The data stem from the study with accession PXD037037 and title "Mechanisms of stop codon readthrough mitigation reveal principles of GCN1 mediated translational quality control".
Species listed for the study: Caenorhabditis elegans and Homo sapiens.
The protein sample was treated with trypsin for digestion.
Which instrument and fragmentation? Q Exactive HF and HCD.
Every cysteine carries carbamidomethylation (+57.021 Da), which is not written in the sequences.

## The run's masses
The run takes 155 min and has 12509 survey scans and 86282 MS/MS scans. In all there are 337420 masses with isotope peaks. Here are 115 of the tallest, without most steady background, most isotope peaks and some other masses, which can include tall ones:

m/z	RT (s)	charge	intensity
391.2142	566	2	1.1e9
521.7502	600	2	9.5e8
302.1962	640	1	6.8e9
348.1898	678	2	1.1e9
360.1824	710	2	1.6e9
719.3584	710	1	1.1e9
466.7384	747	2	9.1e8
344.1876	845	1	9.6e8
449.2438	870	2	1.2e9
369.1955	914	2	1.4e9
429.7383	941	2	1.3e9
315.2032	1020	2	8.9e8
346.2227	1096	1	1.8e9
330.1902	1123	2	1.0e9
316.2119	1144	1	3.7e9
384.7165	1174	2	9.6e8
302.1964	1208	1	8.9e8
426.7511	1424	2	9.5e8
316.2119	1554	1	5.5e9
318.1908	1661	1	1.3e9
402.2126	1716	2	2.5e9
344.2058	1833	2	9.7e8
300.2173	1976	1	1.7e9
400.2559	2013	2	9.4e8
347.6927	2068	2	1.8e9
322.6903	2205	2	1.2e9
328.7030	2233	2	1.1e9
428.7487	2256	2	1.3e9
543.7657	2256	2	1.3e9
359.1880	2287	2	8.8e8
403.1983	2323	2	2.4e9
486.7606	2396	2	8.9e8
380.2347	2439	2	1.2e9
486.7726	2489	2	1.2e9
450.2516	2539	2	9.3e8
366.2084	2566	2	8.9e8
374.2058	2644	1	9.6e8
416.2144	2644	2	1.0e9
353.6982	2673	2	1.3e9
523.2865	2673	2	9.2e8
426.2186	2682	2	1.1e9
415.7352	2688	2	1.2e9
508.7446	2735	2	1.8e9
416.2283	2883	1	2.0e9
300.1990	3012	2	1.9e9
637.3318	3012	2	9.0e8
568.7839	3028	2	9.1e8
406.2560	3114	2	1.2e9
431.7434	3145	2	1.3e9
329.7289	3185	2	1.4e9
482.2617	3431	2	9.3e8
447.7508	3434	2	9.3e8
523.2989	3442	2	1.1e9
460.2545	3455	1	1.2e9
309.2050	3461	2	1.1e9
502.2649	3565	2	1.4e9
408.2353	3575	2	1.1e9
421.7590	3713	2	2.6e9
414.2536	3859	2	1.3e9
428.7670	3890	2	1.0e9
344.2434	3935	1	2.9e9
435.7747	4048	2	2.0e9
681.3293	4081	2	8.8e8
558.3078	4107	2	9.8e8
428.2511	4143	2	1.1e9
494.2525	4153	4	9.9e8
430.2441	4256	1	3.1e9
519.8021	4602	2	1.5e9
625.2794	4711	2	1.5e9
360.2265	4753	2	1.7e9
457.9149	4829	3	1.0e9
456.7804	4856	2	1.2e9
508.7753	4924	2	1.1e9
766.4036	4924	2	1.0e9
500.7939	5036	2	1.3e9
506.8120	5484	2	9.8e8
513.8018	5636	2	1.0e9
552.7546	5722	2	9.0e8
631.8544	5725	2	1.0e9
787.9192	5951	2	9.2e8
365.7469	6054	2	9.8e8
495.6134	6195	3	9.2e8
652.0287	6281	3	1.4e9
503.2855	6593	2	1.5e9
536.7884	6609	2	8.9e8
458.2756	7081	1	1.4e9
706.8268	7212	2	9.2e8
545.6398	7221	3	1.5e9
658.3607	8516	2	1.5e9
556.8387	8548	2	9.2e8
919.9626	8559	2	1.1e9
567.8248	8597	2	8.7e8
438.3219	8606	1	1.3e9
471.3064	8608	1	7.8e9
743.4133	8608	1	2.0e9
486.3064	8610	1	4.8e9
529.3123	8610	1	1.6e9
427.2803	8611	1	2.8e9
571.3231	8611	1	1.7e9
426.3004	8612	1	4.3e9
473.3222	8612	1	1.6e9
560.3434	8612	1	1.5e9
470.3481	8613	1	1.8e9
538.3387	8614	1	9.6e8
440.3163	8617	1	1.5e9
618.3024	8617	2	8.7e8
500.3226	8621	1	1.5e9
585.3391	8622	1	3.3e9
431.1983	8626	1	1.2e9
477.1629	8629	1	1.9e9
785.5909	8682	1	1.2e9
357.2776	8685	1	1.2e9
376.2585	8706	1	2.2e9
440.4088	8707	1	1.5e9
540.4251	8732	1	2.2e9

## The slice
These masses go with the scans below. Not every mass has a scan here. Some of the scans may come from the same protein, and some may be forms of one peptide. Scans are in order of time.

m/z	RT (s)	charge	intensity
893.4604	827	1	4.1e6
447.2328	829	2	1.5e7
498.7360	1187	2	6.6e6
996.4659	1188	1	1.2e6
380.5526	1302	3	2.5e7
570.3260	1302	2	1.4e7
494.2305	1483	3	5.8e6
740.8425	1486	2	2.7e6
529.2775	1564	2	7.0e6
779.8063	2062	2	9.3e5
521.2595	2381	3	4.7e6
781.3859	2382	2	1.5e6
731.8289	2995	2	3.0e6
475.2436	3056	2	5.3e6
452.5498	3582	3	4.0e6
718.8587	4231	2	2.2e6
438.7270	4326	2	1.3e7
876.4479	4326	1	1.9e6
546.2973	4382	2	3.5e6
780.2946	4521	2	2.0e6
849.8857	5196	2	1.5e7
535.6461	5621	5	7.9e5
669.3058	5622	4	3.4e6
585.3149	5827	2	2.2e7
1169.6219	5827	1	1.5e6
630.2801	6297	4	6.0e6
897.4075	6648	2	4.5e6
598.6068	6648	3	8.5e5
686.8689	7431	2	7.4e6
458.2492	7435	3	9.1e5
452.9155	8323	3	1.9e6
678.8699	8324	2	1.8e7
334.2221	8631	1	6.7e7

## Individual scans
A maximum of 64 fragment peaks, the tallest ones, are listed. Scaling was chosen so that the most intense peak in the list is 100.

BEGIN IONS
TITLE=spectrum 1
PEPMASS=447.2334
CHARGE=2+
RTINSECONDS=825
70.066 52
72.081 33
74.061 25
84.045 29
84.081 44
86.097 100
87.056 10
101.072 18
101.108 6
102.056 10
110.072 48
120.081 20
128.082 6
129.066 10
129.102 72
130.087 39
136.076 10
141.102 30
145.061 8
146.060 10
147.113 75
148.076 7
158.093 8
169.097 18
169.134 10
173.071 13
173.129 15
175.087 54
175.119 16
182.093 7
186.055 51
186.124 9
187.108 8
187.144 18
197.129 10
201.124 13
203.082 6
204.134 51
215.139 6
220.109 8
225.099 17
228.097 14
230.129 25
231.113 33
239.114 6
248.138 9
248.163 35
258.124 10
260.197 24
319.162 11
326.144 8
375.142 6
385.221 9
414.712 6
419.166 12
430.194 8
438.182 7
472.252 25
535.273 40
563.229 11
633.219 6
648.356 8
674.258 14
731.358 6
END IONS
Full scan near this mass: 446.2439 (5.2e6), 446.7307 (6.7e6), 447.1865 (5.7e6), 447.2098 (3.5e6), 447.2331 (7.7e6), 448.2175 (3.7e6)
ID: GSTIGTETK (prob. 0.99)
Protein: Activin_recp domain-containing protein (CELE_Y106G6D.6, Q9XX58)
Peaks accounted for: 74.061 (Imm-T), 84.045 (Imm-E-H2O), 84.081 (Imm-K-NH3), 86.097 (Imm-L/I), 101.108 (Imm-K), 102.056 (Imm-E), 129.102 (y1-H2O), 130.087 (y1-NH3), 145.061 (b2), 147.113 (y1), 228.097 (b3-H2O), 231.113 (y4-NH3^2), 248.163 (y2), 535.273 (y5), 648.356 (y6)

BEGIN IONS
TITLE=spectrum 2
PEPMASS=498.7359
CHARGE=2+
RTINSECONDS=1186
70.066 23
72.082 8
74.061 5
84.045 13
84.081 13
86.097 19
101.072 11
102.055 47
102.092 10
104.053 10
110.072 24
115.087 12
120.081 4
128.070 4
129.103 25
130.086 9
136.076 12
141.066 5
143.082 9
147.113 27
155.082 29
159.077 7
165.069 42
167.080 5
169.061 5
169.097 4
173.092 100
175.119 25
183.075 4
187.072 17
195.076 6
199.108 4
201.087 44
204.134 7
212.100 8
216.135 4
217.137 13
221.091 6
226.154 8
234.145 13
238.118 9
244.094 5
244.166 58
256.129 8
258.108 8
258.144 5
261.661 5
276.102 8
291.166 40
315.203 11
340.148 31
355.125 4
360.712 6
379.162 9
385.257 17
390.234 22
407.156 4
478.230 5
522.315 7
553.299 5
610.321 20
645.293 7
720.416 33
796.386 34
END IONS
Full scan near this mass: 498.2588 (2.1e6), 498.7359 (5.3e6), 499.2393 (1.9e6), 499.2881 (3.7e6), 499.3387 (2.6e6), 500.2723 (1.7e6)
ID: AEGEGYVGSK (prob. 0.99)
Protein: Peptidyl-prolyl cis-trans isomerase 6 (cyn-6, P52014)
Peaks accounted for: 72.082 (Imm-V), 84.045 (Imm-E-H2O), 84.081 (Imm-K-NH3), 102.055 (Imm-E), 129.103 (y1-H2O), 130.086 (y1-NH3), 136.076 (Imm-Y), 147.113 (y1), 173.092 (a2), 183.075 (b2-H2O), 201.087 (b2), 216.135 (y2-H2O), 234.145 (y2), 244.094 (int(GEG)), 258.108 (b3), 291.166 (y3), 390.234 (y4), 407.156 (int(GEGY)), 553.299 (y5), 610.321 (y6), 796.386 (y8)

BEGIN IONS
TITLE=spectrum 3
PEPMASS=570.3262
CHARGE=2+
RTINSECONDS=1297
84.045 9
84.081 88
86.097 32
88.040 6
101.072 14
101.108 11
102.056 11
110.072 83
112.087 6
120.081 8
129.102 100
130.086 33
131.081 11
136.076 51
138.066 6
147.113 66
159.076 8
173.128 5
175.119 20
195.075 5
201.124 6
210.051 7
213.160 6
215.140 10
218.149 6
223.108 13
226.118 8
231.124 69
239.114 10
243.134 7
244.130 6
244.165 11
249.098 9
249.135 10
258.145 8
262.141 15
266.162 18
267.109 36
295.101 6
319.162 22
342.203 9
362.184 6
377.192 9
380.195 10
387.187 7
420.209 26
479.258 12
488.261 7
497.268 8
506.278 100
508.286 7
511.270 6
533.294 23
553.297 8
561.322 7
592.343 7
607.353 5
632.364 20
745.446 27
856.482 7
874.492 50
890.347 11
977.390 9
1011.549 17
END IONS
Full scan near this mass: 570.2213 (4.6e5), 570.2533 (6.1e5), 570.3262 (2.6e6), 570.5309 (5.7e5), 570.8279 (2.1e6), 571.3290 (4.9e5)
ID: KHEIVLTGDK (prob. 0.99)
Protein: EGF-like domain-containing protein (gldi-2, Q7JP80)
Peaks accounted for: 84.045 (Imm-E-H2O), 84.081 (Imm-K-NH3), 86.097 (Imm-L/I), 88.040 (Imm-D), 101.108 (a1), 102.056 (Imm-E), 110.072 (Imm-H), 129.102 (y1-H2O), 130.086 (y1-NH3), 131.081 (int(TG-CO)), 147.113 (y1), 159.076 (int(TG)), 213.160 (int(IV)), 215.140 (int(LT)), 239.114 (int(HE-CO)), 243.134 (int(EI)), 244.130 (y2-H2O), 249.098 (int(HE-H2O)), 249.135 (b2-NH3), 258.145 (y5-H2O^2), 262.141 (y2), 266.162 (b2), 267.109 (int(HE)), 319.162 (y3), 342.203 (int(EIV)), 362.184 (int(HEI-H2O)), 377.192 (b3-H2O), 380.195 (int(HEI)), 387.187 (int(LTGD)), 420.209 (y4), 479.258 (int(HEIV)), 497.268 (b9^2), 506.278 (y9^2), 508.286 (b4), 533.294 (y5), 561.322 (precursor-H2O^2), 607.353 (b5), 632.364 (y6), 745.446 (y7), 856.482 (y8-H2O), 874.492 (y8), 1011.549 (y9)

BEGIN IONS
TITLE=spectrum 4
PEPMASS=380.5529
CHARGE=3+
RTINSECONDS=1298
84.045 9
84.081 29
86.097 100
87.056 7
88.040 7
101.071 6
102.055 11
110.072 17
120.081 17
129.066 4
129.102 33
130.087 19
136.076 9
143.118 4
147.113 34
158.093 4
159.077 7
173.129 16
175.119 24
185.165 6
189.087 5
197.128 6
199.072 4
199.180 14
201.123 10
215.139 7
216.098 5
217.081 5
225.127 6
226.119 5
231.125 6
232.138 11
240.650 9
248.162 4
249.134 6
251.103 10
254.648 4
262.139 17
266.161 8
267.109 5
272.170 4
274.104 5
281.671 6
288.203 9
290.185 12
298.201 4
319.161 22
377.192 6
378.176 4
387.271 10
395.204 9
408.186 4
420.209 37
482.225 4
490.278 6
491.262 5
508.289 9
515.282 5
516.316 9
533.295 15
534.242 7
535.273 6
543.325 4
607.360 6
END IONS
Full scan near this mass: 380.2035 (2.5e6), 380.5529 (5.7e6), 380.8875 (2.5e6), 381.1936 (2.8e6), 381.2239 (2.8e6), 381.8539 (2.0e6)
Same neutral mass as scan 3, at another charge and at about the same time. Shared peaks include scan 3's b2, b4, b5, y1, y2, y3, y4 and y5.
ID: KHEIVLTGDK (prob. 0.99)
Protein: EGF-like domain-containing protein (gldi-2, Q7JP80)
Peaks accounted for: 84.045 (Imm-E-H2O), 84.081 (Imm-K-NH3), 86.097 (Imm-L/I), 88.040 (Imm-D), 102.055 (Imm-E), 110.072 (Imm-H), 129.102 (y1-H2O), 130.087 (y1-NH3), 147.113 (y1), 159.077 (int(TG)), 197.128 (int(LT-H2O)), 215.139 (int(LT)), 249.134 (b2-NH3), 254.648 (b4^2), 262.139 (y2), 266.161 (b2), 267.109 (int(HE)), 274.104 (int(TGD)), 319.161 (y3), 377.192 (b3-H2O), 378.176 (b3-NH3), 395.204 (b3), 420.209 (y4), 490.278 (b4-H2O), 491.262 (b4-NH3), 508.289 (b4), 515.282 (y5-H2O), 533.295 (y5), 607.360 (b5)

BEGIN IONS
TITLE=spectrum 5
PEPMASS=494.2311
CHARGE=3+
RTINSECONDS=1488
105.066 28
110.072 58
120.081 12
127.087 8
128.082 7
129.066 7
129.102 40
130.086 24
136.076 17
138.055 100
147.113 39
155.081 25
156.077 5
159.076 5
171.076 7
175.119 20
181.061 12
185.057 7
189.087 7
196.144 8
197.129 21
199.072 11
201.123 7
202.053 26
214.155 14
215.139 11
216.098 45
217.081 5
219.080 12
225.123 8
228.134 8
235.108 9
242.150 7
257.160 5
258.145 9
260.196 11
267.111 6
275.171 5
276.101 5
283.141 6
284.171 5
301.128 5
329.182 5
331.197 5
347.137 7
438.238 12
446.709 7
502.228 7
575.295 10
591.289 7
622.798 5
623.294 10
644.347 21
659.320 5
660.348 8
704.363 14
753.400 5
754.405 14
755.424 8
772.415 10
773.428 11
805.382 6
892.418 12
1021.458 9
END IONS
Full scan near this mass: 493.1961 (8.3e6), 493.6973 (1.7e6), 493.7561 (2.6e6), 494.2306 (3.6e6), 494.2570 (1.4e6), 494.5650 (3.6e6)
ID: AM(+15.99)QLESTEHYQK (prob. 0.99)
Protein: ER membrane protein complex subunit 2 (emc-2, O76630)
Peaks accounted for: 110.072 (Imm-H), 129.102 (y1-H2O), 130.086 (y1-NH3), 136.076 (Imm-Y), 147.113 (y1), 155.081 (b2-CH4SO), 219.080 (b2), 257.160 (y2-H2O), 258.145 (y2-NH3), 275.171 (y2), 283.141 (b3-CH4SO), 347.137 (b3), 438.238 (y3), 446.709 (y7^2), 502.228 (y8-H2O^2), 575.295 (y4), 622.798 (y10-H2O^2), 623.294 (y10-NH3^2), 805.382 (y6), 892.418 (y7), 1021.458 (y8)

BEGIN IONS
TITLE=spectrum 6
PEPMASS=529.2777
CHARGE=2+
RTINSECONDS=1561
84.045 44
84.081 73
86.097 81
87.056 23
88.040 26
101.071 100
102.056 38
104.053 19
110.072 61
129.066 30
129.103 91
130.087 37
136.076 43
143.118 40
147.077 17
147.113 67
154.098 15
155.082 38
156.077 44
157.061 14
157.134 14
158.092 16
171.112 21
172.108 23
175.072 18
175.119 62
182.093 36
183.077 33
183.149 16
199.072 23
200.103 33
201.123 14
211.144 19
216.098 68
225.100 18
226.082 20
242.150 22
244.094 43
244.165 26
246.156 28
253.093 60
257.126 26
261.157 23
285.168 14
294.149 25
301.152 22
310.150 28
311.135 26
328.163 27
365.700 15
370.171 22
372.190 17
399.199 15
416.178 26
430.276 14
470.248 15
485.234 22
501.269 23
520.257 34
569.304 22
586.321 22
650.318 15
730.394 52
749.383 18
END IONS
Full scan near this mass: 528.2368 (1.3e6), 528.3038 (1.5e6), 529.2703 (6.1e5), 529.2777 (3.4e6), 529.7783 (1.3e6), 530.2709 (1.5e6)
ID: QAQPLMQNK (prob. 0.99)
Protein: EGF-like domain-containing protein (gldi-2, Q7JP80)
Peaks accounted for: 84.045 (Imm-Q-NH3), 84.081 (Imm-K-NH3), 86.097 (Imm-L/I), 87.056 (Imm-N), 101.071 (a1), 104.053 (Imm-M), 129.103 (y1-H2O), 130.087 (y1-NH3), 147.113 (y1), 172.108 (a2), 182.093 (b2-H2O), 183.077 (b2-NH3), 200.103 (b2), 261.157 (y2), 310.150 (b3-H2O), 311.135 (b3-NH3), 328.163 (b3), 365.700 (y6^2), 372.190 (y3-NH3), 470.248 (int(QPLM)), 520.257 (y4), 730.394 (y6)

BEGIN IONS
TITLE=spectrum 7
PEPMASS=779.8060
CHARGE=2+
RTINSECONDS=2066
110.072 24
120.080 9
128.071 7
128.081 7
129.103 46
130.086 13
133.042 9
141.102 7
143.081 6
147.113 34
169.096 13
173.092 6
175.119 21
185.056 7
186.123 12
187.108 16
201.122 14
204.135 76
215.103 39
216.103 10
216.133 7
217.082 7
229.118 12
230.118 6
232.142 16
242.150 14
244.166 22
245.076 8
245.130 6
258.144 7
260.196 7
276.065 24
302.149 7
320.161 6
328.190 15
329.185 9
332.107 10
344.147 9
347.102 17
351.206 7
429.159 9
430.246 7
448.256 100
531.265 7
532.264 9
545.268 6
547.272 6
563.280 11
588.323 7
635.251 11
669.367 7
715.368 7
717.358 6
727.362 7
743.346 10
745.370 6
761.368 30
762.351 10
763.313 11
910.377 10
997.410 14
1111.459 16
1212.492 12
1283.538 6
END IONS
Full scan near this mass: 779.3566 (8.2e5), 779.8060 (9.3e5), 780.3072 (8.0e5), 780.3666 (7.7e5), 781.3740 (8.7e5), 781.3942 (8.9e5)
ID: CDATNSFQCQDGR (prob. 0.99)
Protein: EGF-like domain-containing protein (gldi-2, Q7JP80)
Peaks accounted for: 120.080 (Imm-F), 133.042 (a1), 175.119 (y1), 232.142 (y2), 276.065 (b2), 347.102 (b3), 635.251 (y5), 763.313 (y6), 910.377 (y7), 997.410 (y8), 1111.459 (y9), 1212.492 (y10), 1283.538 (y11)

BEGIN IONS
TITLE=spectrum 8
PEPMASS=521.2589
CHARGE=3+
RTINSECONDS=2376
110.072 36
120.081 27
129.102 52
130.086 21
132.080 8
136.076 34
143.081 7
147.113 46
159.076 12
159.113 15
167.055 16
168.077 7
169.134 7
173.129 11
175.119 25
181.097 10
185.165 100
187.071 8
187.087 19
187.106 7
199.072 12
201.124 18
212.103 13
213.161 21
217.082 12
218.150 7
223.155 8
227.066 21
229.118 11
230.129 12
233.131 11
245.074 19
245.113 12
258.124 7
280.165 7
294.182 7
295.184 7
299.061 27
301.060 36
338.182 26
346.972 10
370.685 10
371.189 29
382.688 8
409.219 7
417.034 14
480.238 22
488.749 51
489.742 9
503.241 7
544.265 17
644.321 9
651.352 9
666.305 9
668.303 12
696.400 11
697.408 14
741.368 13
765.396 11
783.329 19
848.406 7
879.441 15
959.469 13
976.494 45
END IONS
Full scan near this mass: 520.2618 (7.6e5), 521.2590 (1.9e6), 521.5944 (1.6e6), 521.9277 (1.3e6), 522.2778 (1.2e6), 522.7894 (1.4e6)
ID: LVEDEPNNNSFRK (prob. 0.99)
Protein: ER membrane protein complex subunit 2 (emc-2, O76630)
Peaks accounted for: 120.081 (Imm-F), 129.102 (y1-H2O), 130.086 (y1-NH3), 147.113 (y1), 185.165 (a2), 213.161 (b2), 480.238 (y8-NH3^2), 488.749 (y8^2), 544.265 (y9-H2O^2), 651.352 (y5), 666.305 (y11-H2O^2), 765.396 (y6), 879.441 (y7), 959.469 (y8-NH3), 976.494 (y8)

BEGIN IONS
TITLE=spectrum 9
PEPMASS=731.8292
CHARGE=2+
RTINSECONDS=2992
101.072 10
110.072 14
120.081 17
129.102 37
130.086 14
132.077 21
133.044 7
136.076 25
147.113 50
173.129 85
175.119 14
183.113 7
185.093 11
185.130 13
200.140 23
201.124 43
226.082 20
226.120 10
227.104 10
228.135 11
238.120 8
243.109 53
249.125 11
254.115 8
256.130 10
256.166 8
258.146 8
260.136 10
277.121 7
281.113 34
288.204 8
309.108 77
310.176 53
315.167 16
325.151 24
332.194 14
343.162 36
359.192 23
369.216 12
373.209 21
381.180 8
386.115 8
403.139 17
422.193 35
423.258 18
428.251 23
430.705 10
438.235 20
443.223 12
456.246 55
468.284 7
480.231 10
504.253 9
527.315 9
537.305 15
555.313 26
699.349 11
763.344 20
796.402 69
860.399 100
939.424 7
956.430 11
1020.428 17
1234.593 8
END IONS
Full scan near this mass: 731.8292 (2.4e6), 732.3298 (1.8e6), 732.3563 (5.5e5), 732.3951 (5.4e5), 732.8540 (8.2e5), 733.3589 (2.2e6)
ID: TVNQCPPGEM(+15.99)WK (prob. 0.99)
Protein: EGF-like domain-containing protein (gldi-2, Q7JP80)
Peaks accounted for: 101.072 (Imm-Q), 129.102 (y1-H2O), 130.086 (y1-NH3), 133.044 (Imm-C(cam)), 147.113 (y1), 173.129 (a2), 183.113 (b2-H2O), 201.124 (b2), 315.167 (b3), 381.180 (int(PPGE)), 403.139 (int(NQC)), 422.193 (y7-NH3^2), 430.705 (y7^2), 443.223 (b4), 480.231 (y3), 699.349 (y6-CH4SO), 763.344 (y6), 796.402 (y7-CH4SO), 860.399 (y7), 956.430 (y8-CH4SO), 1020.428 (y8)

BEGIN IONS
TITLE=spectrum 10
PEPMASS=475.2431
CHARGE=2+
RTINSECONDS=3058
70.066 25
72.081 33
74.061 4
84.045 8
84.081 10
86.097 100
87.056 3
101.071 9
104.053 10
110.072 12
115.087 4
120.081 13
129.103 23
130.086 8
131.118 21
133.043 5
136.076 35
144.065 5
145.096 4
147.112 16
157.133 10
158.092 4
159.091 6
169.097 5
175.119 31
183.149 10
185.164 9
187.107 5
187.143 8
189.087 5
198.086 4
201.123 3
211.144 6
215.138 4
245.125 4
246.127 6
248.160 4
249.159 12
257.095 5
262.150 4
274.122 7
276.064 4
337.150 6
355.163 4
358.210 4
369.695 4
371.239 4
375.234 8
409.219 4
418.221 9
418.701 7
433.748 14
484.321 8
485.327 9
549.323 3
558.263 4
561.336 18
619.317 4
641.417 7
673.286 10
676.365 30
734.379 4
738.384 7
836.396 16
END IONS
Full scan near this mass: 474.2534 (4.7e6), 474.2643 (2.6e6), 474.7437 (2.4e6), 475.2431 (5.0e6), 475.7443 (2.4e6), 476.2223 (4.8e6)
ID: LCDSVLSR (prob. 0.99)
Protein: Putative UDP-glucuronosyltransferase ugt-58 (ugt-58, Q20086)
Peaks accounted for: 72.081 (Imm-V), 86.097 (Imm-L/I), 133.043 (Imm-C(cam)), 158.092 (y1-NH3), 175.119 (y1), 245.125 (y2-NH3), 246.127 (a2), 262.150 (y2), 274.122 (b2), 358.210 (y3-NH3), 375.234 (y3), 418.701 (y7^2), 561.336 (y5), 676.365 (y6), 836.396 (y7)

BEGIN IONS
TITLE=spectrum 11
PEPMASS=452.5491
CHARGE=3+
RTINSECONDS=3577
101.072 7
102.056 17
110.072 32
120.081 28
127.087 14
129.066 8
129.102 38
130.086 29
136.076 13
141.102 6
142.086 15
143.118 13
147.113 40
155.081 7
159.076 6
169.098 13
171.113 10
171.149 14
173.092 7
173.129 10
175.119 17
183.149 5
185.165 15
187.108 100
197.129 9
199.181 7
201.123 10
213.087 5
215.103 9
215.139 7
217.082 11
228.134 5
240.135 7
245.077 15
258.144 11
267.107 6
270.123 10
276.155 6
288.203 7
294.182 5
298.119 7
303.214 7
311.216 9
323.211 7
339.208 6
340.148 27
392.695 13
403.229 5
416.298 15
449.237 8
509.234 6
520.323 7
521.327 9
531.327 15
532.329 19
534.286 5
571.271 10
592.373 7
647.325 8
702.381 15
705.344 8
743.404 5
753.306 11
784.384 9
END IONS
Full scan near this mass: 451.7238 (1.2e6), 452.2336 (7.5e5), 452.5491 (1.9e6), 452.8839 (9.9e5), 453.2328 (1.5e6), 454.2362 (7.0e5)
ID: DVDELHEEIEK (prob. 0.99)
Protein: TPR_MLP1_2 domain-containing protein (CELE_Y39G10AR.11, Q95XR6)
Peaks accounted for: 102.056 (Imm-E), 110.072 (Imm-H), 129.102 (y1-H2O), 130.086 (y1-NH3), 147.113 (y1), 187.108 (a2), 215.103 (b2), 258.144 (y2-H2O), 276.155 (y2), 392.695 (y6^2), 449.237 (y7^2), 509.234 (int(ELHE)), 571.271 (y9^2), 647.325 (y5), 784.384 (y6)

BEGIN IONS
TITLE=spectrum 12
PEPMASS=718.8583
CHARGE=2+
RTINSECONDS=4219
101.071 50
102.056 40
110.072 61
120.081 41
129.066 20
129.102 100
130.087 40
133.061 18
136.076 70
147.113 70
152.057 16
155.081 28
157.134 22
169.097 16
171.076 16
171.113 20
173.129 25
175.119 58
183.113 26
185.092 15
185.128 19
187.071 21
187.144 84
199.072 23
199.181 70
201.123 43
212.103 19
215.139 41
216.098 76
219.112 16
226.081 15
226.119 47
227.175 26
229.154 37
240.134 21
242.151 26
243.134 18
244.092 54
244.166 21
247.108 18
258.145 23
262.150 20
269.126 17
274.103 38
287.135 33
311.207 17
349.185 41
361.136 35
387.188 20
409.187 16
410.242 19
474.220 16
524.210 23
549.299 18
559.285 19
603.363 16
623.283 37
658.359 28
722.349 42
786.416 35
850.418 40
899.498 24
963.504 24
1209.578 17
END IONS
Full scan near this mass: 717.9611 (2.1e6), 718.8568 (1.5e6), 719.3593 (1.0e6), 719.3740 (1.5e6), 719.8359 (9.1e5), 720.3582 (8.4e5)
ID: ISSGEIQVVDM(+15.99)SR (prob. 0.99)
Protein: NADAR domain-containing protein (CELE_F40F8.11, Q0G828)
Peaks accounted for: 101.071 (Imm-Q), 102.056 (Imm-E), 173.129 (a2), 175.119 (y1), 183.113 (b2-H2O), 201.123 (b2), 262.150 (y2), 409.187 (y3), 474.220 (b5), 524.210 (y4), 559.285 (y5-CH4SO), 623.283 (y5), 722.349 (y6), 786.416 (y7-CH4SO), 850.418 (y7), 899.498 (y8-CH4SO), 963.504 (y8)

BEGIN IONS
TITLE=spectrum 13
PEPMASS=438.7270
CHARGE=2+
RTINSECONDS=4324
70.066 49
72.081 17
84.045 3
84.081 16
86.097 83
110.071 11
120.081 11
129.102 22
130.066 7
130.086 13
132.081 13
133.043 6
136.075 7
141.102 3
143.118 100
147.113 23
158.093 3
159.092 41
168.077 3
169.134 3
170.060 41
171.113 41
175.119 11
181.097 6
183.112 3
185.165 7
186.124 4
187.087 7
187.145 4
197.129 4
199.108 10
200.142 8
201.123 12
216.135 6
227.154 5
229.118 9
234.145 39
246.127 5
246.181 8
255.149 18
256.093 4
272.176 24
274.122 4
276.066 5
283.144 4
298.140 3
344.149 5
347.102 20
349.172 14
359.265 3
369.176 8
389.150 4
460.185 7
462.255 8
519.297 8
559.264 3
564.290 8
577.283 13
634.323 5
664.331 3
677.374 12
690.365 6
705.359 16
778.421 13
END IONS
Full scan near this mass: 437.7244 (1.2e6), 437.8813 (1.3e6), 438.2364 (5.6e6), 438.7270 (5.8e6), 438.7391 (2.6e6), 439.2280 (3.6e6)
ID: WLDDLSK (prob. 0.98)
Protein: NADAR domain-containing protein (CELE_F40F8.11, Q0G828)
Peaks accounted for: 84.081 (Imm-K-NH3), 86.097 (Imm-L/I), 129.102 (y1-H2O), 130.086 (y1-NH3), 147.113 (y1), 159.092 (Imm-W), 216.135 (y2-H2O), 234.145 (y2), 272.176 (a2), 462.255 (y4), 577.283 (y5), 690.365 (y6)

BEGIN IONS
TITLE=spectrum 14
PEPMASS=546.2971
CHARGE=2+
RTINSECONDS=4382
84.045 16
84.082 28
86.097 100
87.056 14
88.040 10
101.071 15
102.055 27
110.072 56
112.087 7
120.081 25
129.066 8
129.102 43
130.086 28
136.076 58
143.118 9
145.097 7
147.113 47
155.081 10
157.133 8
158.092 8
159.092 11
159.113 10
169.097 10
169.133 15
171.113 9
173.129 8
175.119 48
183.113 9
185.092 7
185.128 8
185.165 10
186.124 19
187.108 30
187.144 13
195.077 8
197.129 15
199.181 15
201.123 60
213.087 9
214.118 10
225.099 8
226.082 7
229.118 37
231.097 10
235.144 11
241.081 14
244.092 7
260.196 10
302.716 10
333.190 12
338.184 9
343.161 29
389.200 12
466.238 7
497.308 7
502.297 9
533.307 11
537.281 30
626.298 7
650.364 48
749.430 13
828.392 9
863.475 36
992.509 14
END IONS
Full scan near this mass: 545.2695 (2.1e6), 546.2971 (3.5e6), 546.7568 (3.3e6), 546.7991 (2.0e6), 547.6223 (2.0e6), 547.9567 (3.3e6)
ID: VENVLAQYR (prob. 0.99)
Protein: TPR_MLP1_2 domain-containing protein (CELE_Y39G10AR.11, Q95XR6)
Peaks accounted for: 84.045 (Imm-E-H2O), 86.097 (Imm-L/I), 87.056 (Imm-N), 101.071 (Imm-Q), 102.055 (Imm-E), 112.087 (Imm-R-NH3), 136.076 (Imm-Y), 157.133 (int(LA-CO)), 158.092 (y1-NH3), 175.119 (y1), 185.128 (int(LA)), 186.124 (int(NV-CO)), 201.123 (a2), 214.118 (int(NV)), 226.082 (int(EN-H2O)), 229.118 (b2), 244.092 (int(EN)), 338.184 (y2), 343.161 (b3), 466.238 (y3), 537.281 (y4), 650.364 (y5), 749.430 (y6), 863.475 (y7), 992.509 (y8)

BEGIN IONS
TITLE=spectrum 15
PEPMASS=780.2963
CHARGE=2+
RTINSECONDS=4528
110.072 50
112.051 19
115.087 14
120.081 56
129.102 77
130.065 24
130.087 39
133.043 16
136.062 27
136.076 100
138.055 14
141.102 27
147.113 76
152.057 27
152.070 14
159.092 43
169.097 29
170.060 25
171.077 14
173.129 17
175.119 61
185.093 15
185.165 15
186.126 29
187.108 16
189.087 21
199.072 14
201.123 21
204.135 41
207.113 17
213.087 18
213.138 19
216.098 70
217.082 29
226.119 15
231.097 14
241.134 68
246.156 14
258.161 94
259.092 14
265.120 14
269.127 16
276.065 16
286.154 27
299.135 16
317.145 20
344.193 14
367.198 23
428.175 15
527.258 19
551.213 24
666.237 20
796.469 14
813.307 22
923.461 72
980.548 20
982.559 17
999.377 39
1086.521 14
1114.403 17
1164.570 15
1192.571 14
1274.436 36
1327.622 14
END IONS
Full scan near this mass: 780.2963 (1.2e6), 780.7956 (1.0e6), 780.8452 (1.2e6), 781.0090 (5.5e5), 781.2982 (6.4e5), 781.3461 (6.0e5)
ID: WVCDGEFDCEDK (prob. 0.99)
Protein: EGF-like domain-containing protein (gldi-2, Q7JP80)
Peaks accounted for: 120.081 (Imm-F), 129.102 (y1-H2O), 130.087 (y1-NH3), 133.043 (Imm-C(cam)), 147.113 (y1), 159.092 (Imm-W), 258.161 (a2), 286.154 (b2), 428.175 (b3-H2O), 551.213 (y4), 666.237 (y5), 813.307 (y6), 999.377 (y8), 1114.403 (y9), 1274.436 (y10)

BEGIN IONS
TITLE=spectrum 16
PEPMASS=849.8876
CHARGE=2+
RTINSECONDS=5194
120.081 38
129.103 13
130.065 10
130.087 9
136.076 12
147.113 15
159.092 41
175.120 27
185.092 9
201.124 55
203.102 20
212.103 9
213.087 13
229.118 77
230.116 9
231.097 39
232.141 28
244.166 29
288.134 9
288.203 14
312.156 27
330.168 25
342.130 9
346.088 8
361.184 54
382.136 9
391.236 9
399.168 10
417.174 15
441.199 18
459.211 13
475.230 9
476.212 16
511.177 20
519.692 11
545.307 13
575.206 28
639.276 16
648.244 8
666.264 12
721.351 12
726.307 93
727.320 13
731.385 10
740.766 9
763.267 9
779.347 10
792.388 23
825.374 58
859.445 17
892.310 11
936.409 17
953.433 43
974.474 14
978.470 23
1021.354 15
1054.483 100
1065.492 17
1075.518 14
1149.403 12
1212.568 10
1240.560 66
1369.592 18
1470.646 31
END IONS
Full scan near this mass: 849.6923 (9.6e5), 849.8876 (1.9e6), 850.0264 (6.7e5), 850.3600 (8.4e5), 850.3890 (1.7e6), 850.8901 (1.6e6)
ID: VETEWTQVSYDEGR (prob. 0.99)
Protein: ER membrane protein complex subunit 2 (emc-2, O76630)
Peaks accounted for: 136.076 (Imm-Y), 159.092 (Imm-W), 175.120 (y1), 201.124 (a2), 203.102 (int(ET-CO)), 213.087 (int(ET-H2O)), 229.118 (b2), 231.097 (int(ET)), 232.141 (y2), 288.134 (int(WT)), 312.156 (b3-H2O), 330.168 (b3), 361.184 (y3), 441.199 (b4-H2O), 459.211 (b4), 476.212 (y4), 639.276 (y5), 726.307 (y6), 727.320 (y12-NH3^2), 825.374 (y7), 936.409 (y8-NH3), 953.433 (y8), 1054.483 (y9), 1240.560 (y10), 1369.592 (y11), 1470.646 (y12)

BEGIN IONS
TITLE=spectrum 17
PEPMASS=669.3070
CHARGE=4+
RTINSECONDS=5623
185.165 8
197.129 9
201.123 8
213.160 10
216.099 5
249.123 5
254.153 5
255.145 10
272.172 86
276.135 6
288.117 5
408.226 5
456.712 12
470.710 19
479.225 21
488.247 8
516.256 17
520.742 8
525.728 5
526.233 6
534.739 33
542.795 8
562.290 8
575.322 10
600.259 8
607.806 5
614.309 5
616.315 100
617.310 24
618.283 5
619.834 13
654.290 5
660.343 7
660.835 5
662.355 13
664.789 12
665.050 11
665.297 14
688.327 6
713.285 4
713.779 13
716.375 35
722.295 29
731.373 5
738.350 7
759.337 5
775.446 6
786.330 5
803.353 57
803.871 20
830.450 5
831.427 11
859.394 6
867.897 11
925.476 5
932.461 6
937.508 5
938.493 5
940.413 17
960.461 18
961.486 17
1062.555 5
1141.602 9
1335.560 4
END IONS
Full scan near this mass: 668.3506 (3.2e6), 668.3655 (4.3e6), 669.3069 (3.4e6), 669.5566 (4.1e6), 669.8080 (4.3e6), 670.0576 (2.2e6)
ID: RTTEEADHQMEDPFRDPFAEPR (prob. 0.90)
Protein: EGF-like domain-containing protein (gldi-2, Q7JP80)
Peaks accounted for: 255.145 (y2-NH3), 272.172 (y2), 470.710 (b8^2), 488.247 (b4), 516.256 (int(DPFR)), 534.739 (b9^2), 600.259 (b10^2), 607.806 (y10-NH3^2), 616.315 (y10^2), 665.050 (precursor-NH3^4), 665.297 (precursor-NH3^4 M+1), 688.327 (b6), 713.285 (b12-H2O^2), 713.779 (b12-NH3^2), 716.375 (y6), 722.295 (b12^2), 738.350 (y12^2), 786.330 (b7-NH3), 803.353 (b7), 803.871 (y13^2), 859.394 (y14-NH3^2), 867.897 (y14^2), 940.413 (b8)
Further peaks fit a co-eluting peptide: GAFTGEISPAM(+15.99)IK, charge 2, m/z 669.35; its peaks: 276.135 (b3), 575.322 (y5), 662.355 (y6), 1062.555 (y10)

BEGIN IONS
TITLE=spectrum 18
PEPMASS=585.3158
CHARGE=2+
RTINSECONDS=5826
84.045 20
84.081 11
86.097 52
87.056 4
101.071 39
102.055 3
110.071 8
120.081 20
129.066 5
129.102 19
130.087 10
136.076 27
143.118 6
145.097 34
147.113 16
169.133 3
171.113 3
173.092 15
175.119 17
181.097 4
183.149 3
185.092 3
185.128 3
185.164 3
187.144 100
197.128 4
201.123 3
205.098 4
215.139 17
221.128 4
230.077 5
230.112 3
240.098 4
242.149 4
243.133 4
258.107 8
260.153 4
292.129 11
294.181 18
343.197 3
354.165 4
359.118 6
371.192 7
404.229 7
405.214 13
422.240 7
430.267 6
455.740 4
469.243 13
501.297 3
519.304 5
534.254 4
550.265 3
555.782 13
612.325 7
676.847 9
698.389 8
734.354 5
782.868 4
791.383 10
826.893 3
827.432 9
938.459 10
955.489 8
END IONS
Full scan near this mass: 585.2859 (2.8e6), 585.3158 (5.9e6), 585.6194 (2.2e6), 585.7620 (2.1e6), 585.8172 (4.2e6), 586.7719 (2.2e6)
ID: TLQEIYQFK (prob. 0.99)
Protein: Putative UDP-glucuronosyltransferase ugt-58 (ugt-58, Q20086)
Peaks accounted for: 84.045 (Imm-E-H2O), 84.081 (Imm-K-NH3), 86.097 (Imm-L/I), 101.071 (Imm-Q), 102.055 (Imm-E), 120.081 (Imm-F), 129.102 (y1-H2O), 130.087 (y1-NH3), 136.076 (Imm-Y), 147.113 (y1), 187.144 (a2), 197.128 (b2-H2O), 215.139 (b2), 230.112 (int(QE-CO)), 240.098 (int(QE-H2O)), 242.149 (int(LQ)), 243.133 (int(EI)), 258.107 (int(QE)), 292.129 (int(YQ)), 294.181 (y2), 343.197 (b3), 371.192 (int(LQE)), 404.229 (y3-H2O), 405.214 (y3-NH3), 422.240 (y3), 469.243 (y7-H2O^2), 534.254 (int(QEIY)), 698.389 (y5), 827.432 (y6), 938.459 (y7-NH3), 955.489 (y7)

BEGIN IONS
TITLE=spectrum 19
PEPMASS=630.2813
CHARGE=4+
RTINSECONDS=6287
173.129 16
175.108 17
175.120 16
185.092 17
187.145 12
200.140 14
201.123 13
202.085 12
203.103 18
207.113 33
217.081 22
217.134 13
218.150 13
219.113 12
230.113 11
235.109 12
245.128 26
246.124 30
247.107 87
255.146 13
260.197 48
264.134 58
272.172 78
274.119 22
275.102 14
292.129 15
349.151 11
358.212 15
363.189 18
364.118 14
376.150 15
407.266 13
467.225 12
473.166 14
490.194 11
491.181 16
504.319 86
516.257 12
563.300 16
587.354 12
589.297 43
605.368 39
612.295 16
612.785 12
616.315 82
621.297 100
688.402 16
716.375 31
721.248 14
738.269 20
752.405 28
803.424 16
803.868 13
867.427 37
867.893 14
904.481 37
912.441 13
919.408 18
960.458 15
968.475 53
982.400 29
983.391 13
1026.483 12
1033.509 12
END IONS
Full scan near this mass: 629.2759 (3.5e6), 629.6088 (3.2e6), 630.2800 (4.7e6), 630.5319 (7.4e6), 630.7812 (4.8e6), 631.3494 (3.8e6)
Relative to scan 17, this peptide measures about 156.10 Da lighter. Shared peaks include that scan's y2, y6, y10^2, y13^2 and y14^2.
ID: TTEEADHQMEDPFRDPFAEPR (prob. 0.90)
Protein: EGF-like domain-containing protein (gldi-2, Q7JP80)
Peaks accounted for: 175.108 (a2), 175.120 (y1), 185.092 (b2-H2O), 203.103 (b2), 255.146 (y2-NH3), 272.172 (y2), 616.315 (y10^2), 716.375 (y6), 803.868 (y13^2), 867.893 (y14^2)

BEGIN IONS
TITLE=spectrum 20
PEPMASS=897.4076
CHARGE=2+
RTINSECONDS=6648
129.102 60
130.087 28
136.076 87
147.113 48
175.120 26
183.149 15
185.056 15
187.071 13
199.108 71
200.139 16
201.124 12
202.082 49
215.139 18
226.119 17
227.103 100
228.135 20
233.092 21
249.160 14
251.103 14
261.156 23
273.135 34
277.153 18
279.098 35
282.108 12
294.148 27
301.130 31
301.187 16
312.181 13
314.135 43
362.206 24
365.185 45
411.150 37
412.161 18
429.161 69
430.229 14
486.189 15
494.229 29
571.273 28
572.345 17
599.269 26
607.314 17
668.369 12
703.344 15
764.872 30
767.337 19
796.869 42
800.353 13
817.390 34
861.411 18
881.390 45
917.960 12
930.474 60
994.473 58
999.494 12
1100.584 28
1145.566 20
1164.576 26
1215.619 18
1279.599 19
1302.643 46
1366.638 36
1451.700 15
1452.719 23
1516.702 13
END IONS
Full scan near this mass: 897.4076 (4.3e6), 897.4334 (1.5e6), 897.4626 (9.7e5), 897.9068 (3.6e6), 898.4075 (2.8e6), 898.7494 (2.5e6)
ID: SNPESDGILNCLEAM(+15.99)K (prob. 0.99)
Protein: ER membrane protein complex subunit 2 (emc-2, O76630)
Peaks accounted for: 129.102 (y1-H2O), 130.087 (y1-NH3), 147.113 (y1), 185.056 (b2-NH3), 202.082 (b2), 282.108 (b3-NH3), 294.148 (y2), 301.187 (y3-CH4SO), 314.135 (int(PES)), 365.185 (y3), 411.150 (b4-NH3), 429.161 (int(PESD)), 430.229 (y4-CH4SO), 494.229 (y4), 599.269 (int(PESDGI)), 607.314 (y5), 703.344 (y6-CH4SO), 764.872 (y14-CH4SO^2), 767.337 (y6), 796.869 (y14^2), 817.390 (y7-CH4SO), 881.390 (y7), 930.474 (y8-CH4SO), 994.473 (y8), 1100.584 (y10-CH4SO), 1164.576 (y10), 1279.599 (y11), 1302.643 (y12-CH4SO), 1366.638 (y12)

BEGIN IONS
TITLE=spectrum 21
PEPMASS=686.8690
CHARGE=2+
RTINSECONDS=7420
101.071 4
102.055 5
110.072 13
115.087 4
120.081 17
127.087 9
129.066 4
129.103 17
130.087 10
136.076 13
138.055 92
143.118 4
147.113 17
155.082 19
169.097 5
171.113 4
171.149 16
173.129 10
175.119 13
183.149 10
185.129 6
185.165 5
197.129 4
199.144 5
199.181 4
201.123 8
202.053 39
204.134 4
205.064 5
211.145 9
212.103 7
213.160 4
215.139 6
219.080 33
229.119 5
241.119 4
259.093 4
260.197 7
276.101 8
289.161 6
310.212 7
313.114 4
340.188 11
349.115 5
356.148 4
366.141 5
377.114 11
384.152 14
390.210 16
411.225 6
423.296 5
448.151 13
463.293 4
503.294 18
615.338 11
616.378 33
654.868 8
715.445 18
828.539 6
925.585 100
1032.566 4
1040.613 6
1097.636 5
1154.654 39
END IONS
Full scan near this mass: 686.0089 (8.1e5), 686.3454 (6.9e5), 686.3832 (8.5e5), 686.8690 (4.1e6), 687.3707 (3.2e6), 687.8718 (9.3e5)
ID: AM(+15.99)GGDPLVLLTNR (prob. 0.99)
Protein: EGF-like domain-containing protein (gldi-2, Q7JP80)
Peaks accounted for: 155.082 (b2-CH4SO), 175.119 (y1), 212.103 (b3-CH4SO), 219.080 (b2), 276.101 (b3), 289.161 (y2), 310.212 (int(PLV)), 377.114 (int(M(+15.99)GGD)), 384.152 (b5-CH4SO), 390.210 (y3), 423.296 (int(PLVL)), 448.151 (b5), 463.293 (y8^2), 503.294 (y4), 616.378 (y5), 654.868 (precursor-CH4SO^2), 715.445 (y6), 828.539 (y7), 925.585 (y8), 1040.613 (y9), 1097.636 (y10), 1154.654 (y11)

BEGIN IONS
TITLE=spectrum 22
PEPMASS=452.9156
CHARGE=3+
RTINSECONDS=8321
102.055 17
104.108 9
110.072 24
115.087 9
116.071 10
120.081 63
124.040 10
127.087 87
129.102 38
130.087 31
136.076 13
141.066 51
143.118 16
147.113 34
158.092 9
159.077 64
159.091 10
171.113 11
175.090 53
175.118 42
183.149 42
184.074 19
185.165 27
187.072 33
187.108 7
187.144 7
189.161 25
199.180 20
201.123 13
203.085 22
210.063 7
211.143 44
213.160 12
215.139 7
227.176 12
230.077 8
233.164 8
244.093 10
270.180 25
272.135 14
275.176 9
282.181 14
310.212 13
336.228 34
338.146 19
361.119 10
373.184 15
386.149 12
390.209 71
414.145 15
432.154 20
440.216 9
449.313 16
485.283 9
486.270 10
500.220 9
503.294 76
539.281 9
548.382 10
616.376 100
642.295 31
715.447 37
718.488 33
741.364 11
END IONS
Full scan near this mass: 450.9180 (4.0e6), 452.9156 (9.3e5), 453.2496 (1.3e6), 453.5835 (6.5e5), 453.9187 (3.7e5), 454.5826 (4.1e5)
Against scan 21, the neutral mass is about 16.00 Da lighter. The peaks in common include that scan's y1, y3, y4, y5 and y6. Moved by the same mass: that scan's b2 to 203.085, b5 to 432.154.
ID: AMGGDPLVLLTNR (prob. 0.99)
Protein: EGF-like domain-containing protein (gldi-2, Q7JP80)
Peaks accounted for: 158.092 (y1-NH3), 175.090 (a2), 175.118 (y1), 203.085 (b2), 230.077 (int(GGD)), 272.135 (y2-NH3), 310.212 (int(PLV)), 361.119 (int(MGGD)), 373.184 (y3-NH3), 390.209 (y3), 414.145 (b5-H2O), 432.154 (b5), 485.283 (y4-H2O), 486.270 (y4-NH3), 503.294 (y4), 616.376 (y5), 642.295 (b7), 715.447 (y6), 741.364 (b8)

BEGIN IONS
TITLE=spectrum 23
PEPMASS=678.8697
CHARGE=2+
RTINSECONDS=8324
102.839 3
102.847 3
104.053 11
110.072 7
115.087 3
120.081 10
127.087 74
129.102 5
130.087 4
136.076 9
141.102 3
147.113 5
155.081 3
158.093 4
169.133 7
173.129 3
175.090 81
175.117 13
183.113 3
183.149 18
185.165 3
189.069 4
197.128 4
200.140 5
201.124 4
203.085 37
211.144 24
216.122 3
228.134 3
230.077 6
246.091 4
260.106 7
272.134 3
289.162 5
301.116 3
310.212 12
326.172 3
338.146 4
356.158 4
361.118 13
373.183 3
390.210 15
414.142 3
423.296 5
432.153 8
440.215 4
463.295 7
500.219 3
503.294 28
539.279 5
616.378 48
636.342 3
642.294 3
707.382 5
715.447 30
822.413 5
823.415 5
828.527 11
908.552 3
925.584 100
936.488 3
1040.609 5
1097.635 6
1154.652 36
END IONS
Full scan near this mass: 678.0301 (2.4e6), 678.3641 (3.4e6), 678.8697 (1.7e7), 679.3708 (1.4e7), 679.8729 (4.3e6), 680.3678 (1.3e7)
Same neutral mass as scan 22, in a different charge state and at about the same time. Shared peaks include that scan's b2, b5, b7, y1, y3, y4, y5 and y6.
ID: AMGGDPLVLLTNR (prob. 0.99)
Protein: EGF-like domain-containing protein (gldi-2, Q7JP80)
Peaks accounted for: 104.053 (Imm-M), 158.093 (y1-NH3), 175.090 (a2), 175.117 (y1), 183.149 (int(PL-CO)), 189.069 (int(MG)), 203.085 (b2), 211.144 (int(PL)), 230.077 (int(GGD)), 246.091 (int(MGG)), 260.106 (b3), 272.134 (y2-NH3), 289.162 (y2), 310.212 (int(PLV)), 326.172 (int(DPL)), 361.118 (int(MGGD)), 373.183 (y3-NH3), 390.210 (y3), 414.142 (b5-H2O), 423.296 (int(PLVL)), 432.153 (b5), 463.295 (y8^2), 503.294 (y4), 616.378 (y5), 642.294 (b7), 715.447 (y6), 828.527 (y7), 908.552 (y8-NH3), 925.584 (y8), 1040.609 (y9), 1097.635 (y10), 1154.652 (y11)

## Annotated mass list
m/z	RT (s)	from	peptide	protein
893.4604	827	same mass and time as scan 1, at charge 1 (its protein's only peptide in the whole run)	GSTIGTETK	Activin_recp domain-containing protein (Q9XX58) (rests on one peptide)
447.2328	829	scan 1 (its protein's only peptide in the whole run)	GSTIGTETK	Activin_recp domain-containing protein (Q9XX58) (rests on one peptide)
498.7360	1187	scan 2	AEGEGYVGSK	cyn-6
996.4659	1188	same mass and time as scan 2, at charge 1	AEGEGYVGSK	cyn-6
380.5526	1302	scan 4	KHEIVLTGDK	gldi-2
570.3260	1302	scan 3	KHEIVLTGDK	gldi-2
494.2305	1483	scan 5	AM(+15.99)QLESTEHYQK	emc-2
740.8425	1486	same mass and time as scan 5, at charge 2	AM(+15.99)QLESTEHYQK	emc-2
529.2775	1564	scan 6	QAQPLMQNK	gldi-2
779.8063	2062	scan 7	CDATNSFQCQDGR	gldi-2
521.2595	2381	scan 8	LVEDEPNNNSFRK	emc-2
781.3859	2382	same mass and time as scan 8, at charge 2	LVEDEPNNNSFRK	emc-2
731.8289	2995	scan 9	TVNQCPPGEM(+15.99)WK	gldi-2
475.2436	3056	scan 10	LCDSVLSR	ugt-58
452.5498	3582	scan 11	DVDELHEEIEK	TPR_MLP1_2 domain-containing protein (Q95XR6)
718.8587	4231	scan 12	ISSGEIQVVDM(+15.99)SR	NADAR domain-containing protein (Q0G828)
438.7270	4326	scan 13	WLDDLSK	NADAR domain-containing protein (Q0G828)
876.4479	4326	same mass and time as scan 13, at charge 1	WLDDLSK	NADAR domain-containing protein (Q0G828)
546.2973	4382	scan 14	VENVLAQYR	TPR_MLP1_2 domain-containing protein (Q95XR6)
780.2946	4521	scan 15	WVCDGEFDCEDK	gldi-2
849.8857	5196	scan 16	VETEWTQVSYDEGR	emc-2
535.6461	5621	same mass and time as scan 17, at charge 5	RTTEEADHQMEDPFRDPFAEPR	gldi-2
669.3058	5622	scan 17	RTTEEADHQMEDPFRDPFAEPR	gldi-2
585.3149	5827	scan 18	TLQEIYQFK	ugt-58
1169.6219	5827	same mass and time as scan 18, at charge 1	TLQEIYQFK	ugt-58
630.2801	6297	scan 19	TTEEADHQMEDPFRDPFAEPR	gldi-2
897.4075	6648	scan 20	SNPESDGILNCLEAM(+15.99)K	emc-2
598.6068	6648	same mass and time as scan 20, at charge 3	SNPESDGILNCLEAM(+15.99)K	emc-2
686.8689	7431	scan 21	AM(+15.99)GGDPLVLLTNR	gldi-2
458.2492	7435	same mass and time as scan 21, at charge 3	AM(+15.99)GGDPLVLLTNR	gldi-2
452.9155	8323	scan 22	AMGGDPLVLLTNR	gldi-2
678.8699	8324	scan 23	AMGGDPLVLLTNR	gldi-2
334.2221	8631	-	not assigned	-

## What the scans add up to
- Scans 3, 4, 6, 7, 9, 15, 17, 19, 21, 22 and 23: 8 peptides of EGF-like domain-containing protein (gldi-2, Q7JP80). These scans cover residues 32-44, 100-111, 210-221, 482-494, 560-569, 756-764 and 864-885 of its 911 residues.
- Scans 5, 8, 16 and 20: 4 peptides of ER membrane protein complex subunit 2 (emc-2, O76630). These scans cover residues 2-15, 93-104, 112-124 and 273-288 of its 294 residues.
- Scans 10 and 18: 2 peptides of Putative UDP-glucuronosyltransferase ugt-58 (ugt-58, Q20086). These scans cover residues 79-87 and 116-123 of its 533 residues.
- Scans 11 and 14: 2 peptides of TPR_MLP1_2 domain-containing protein (CELE_Y39G10AR.11, Q95XR6). These scans cover residues 104-114 and 550-558 of its 788 residues.
- Scans 12 and 13: 2 peptides of NADAR domain-containing protein (CELE_F40F8.11, Q0G828). These scans cover residues 378-384 and 427-439 of its 472 residues.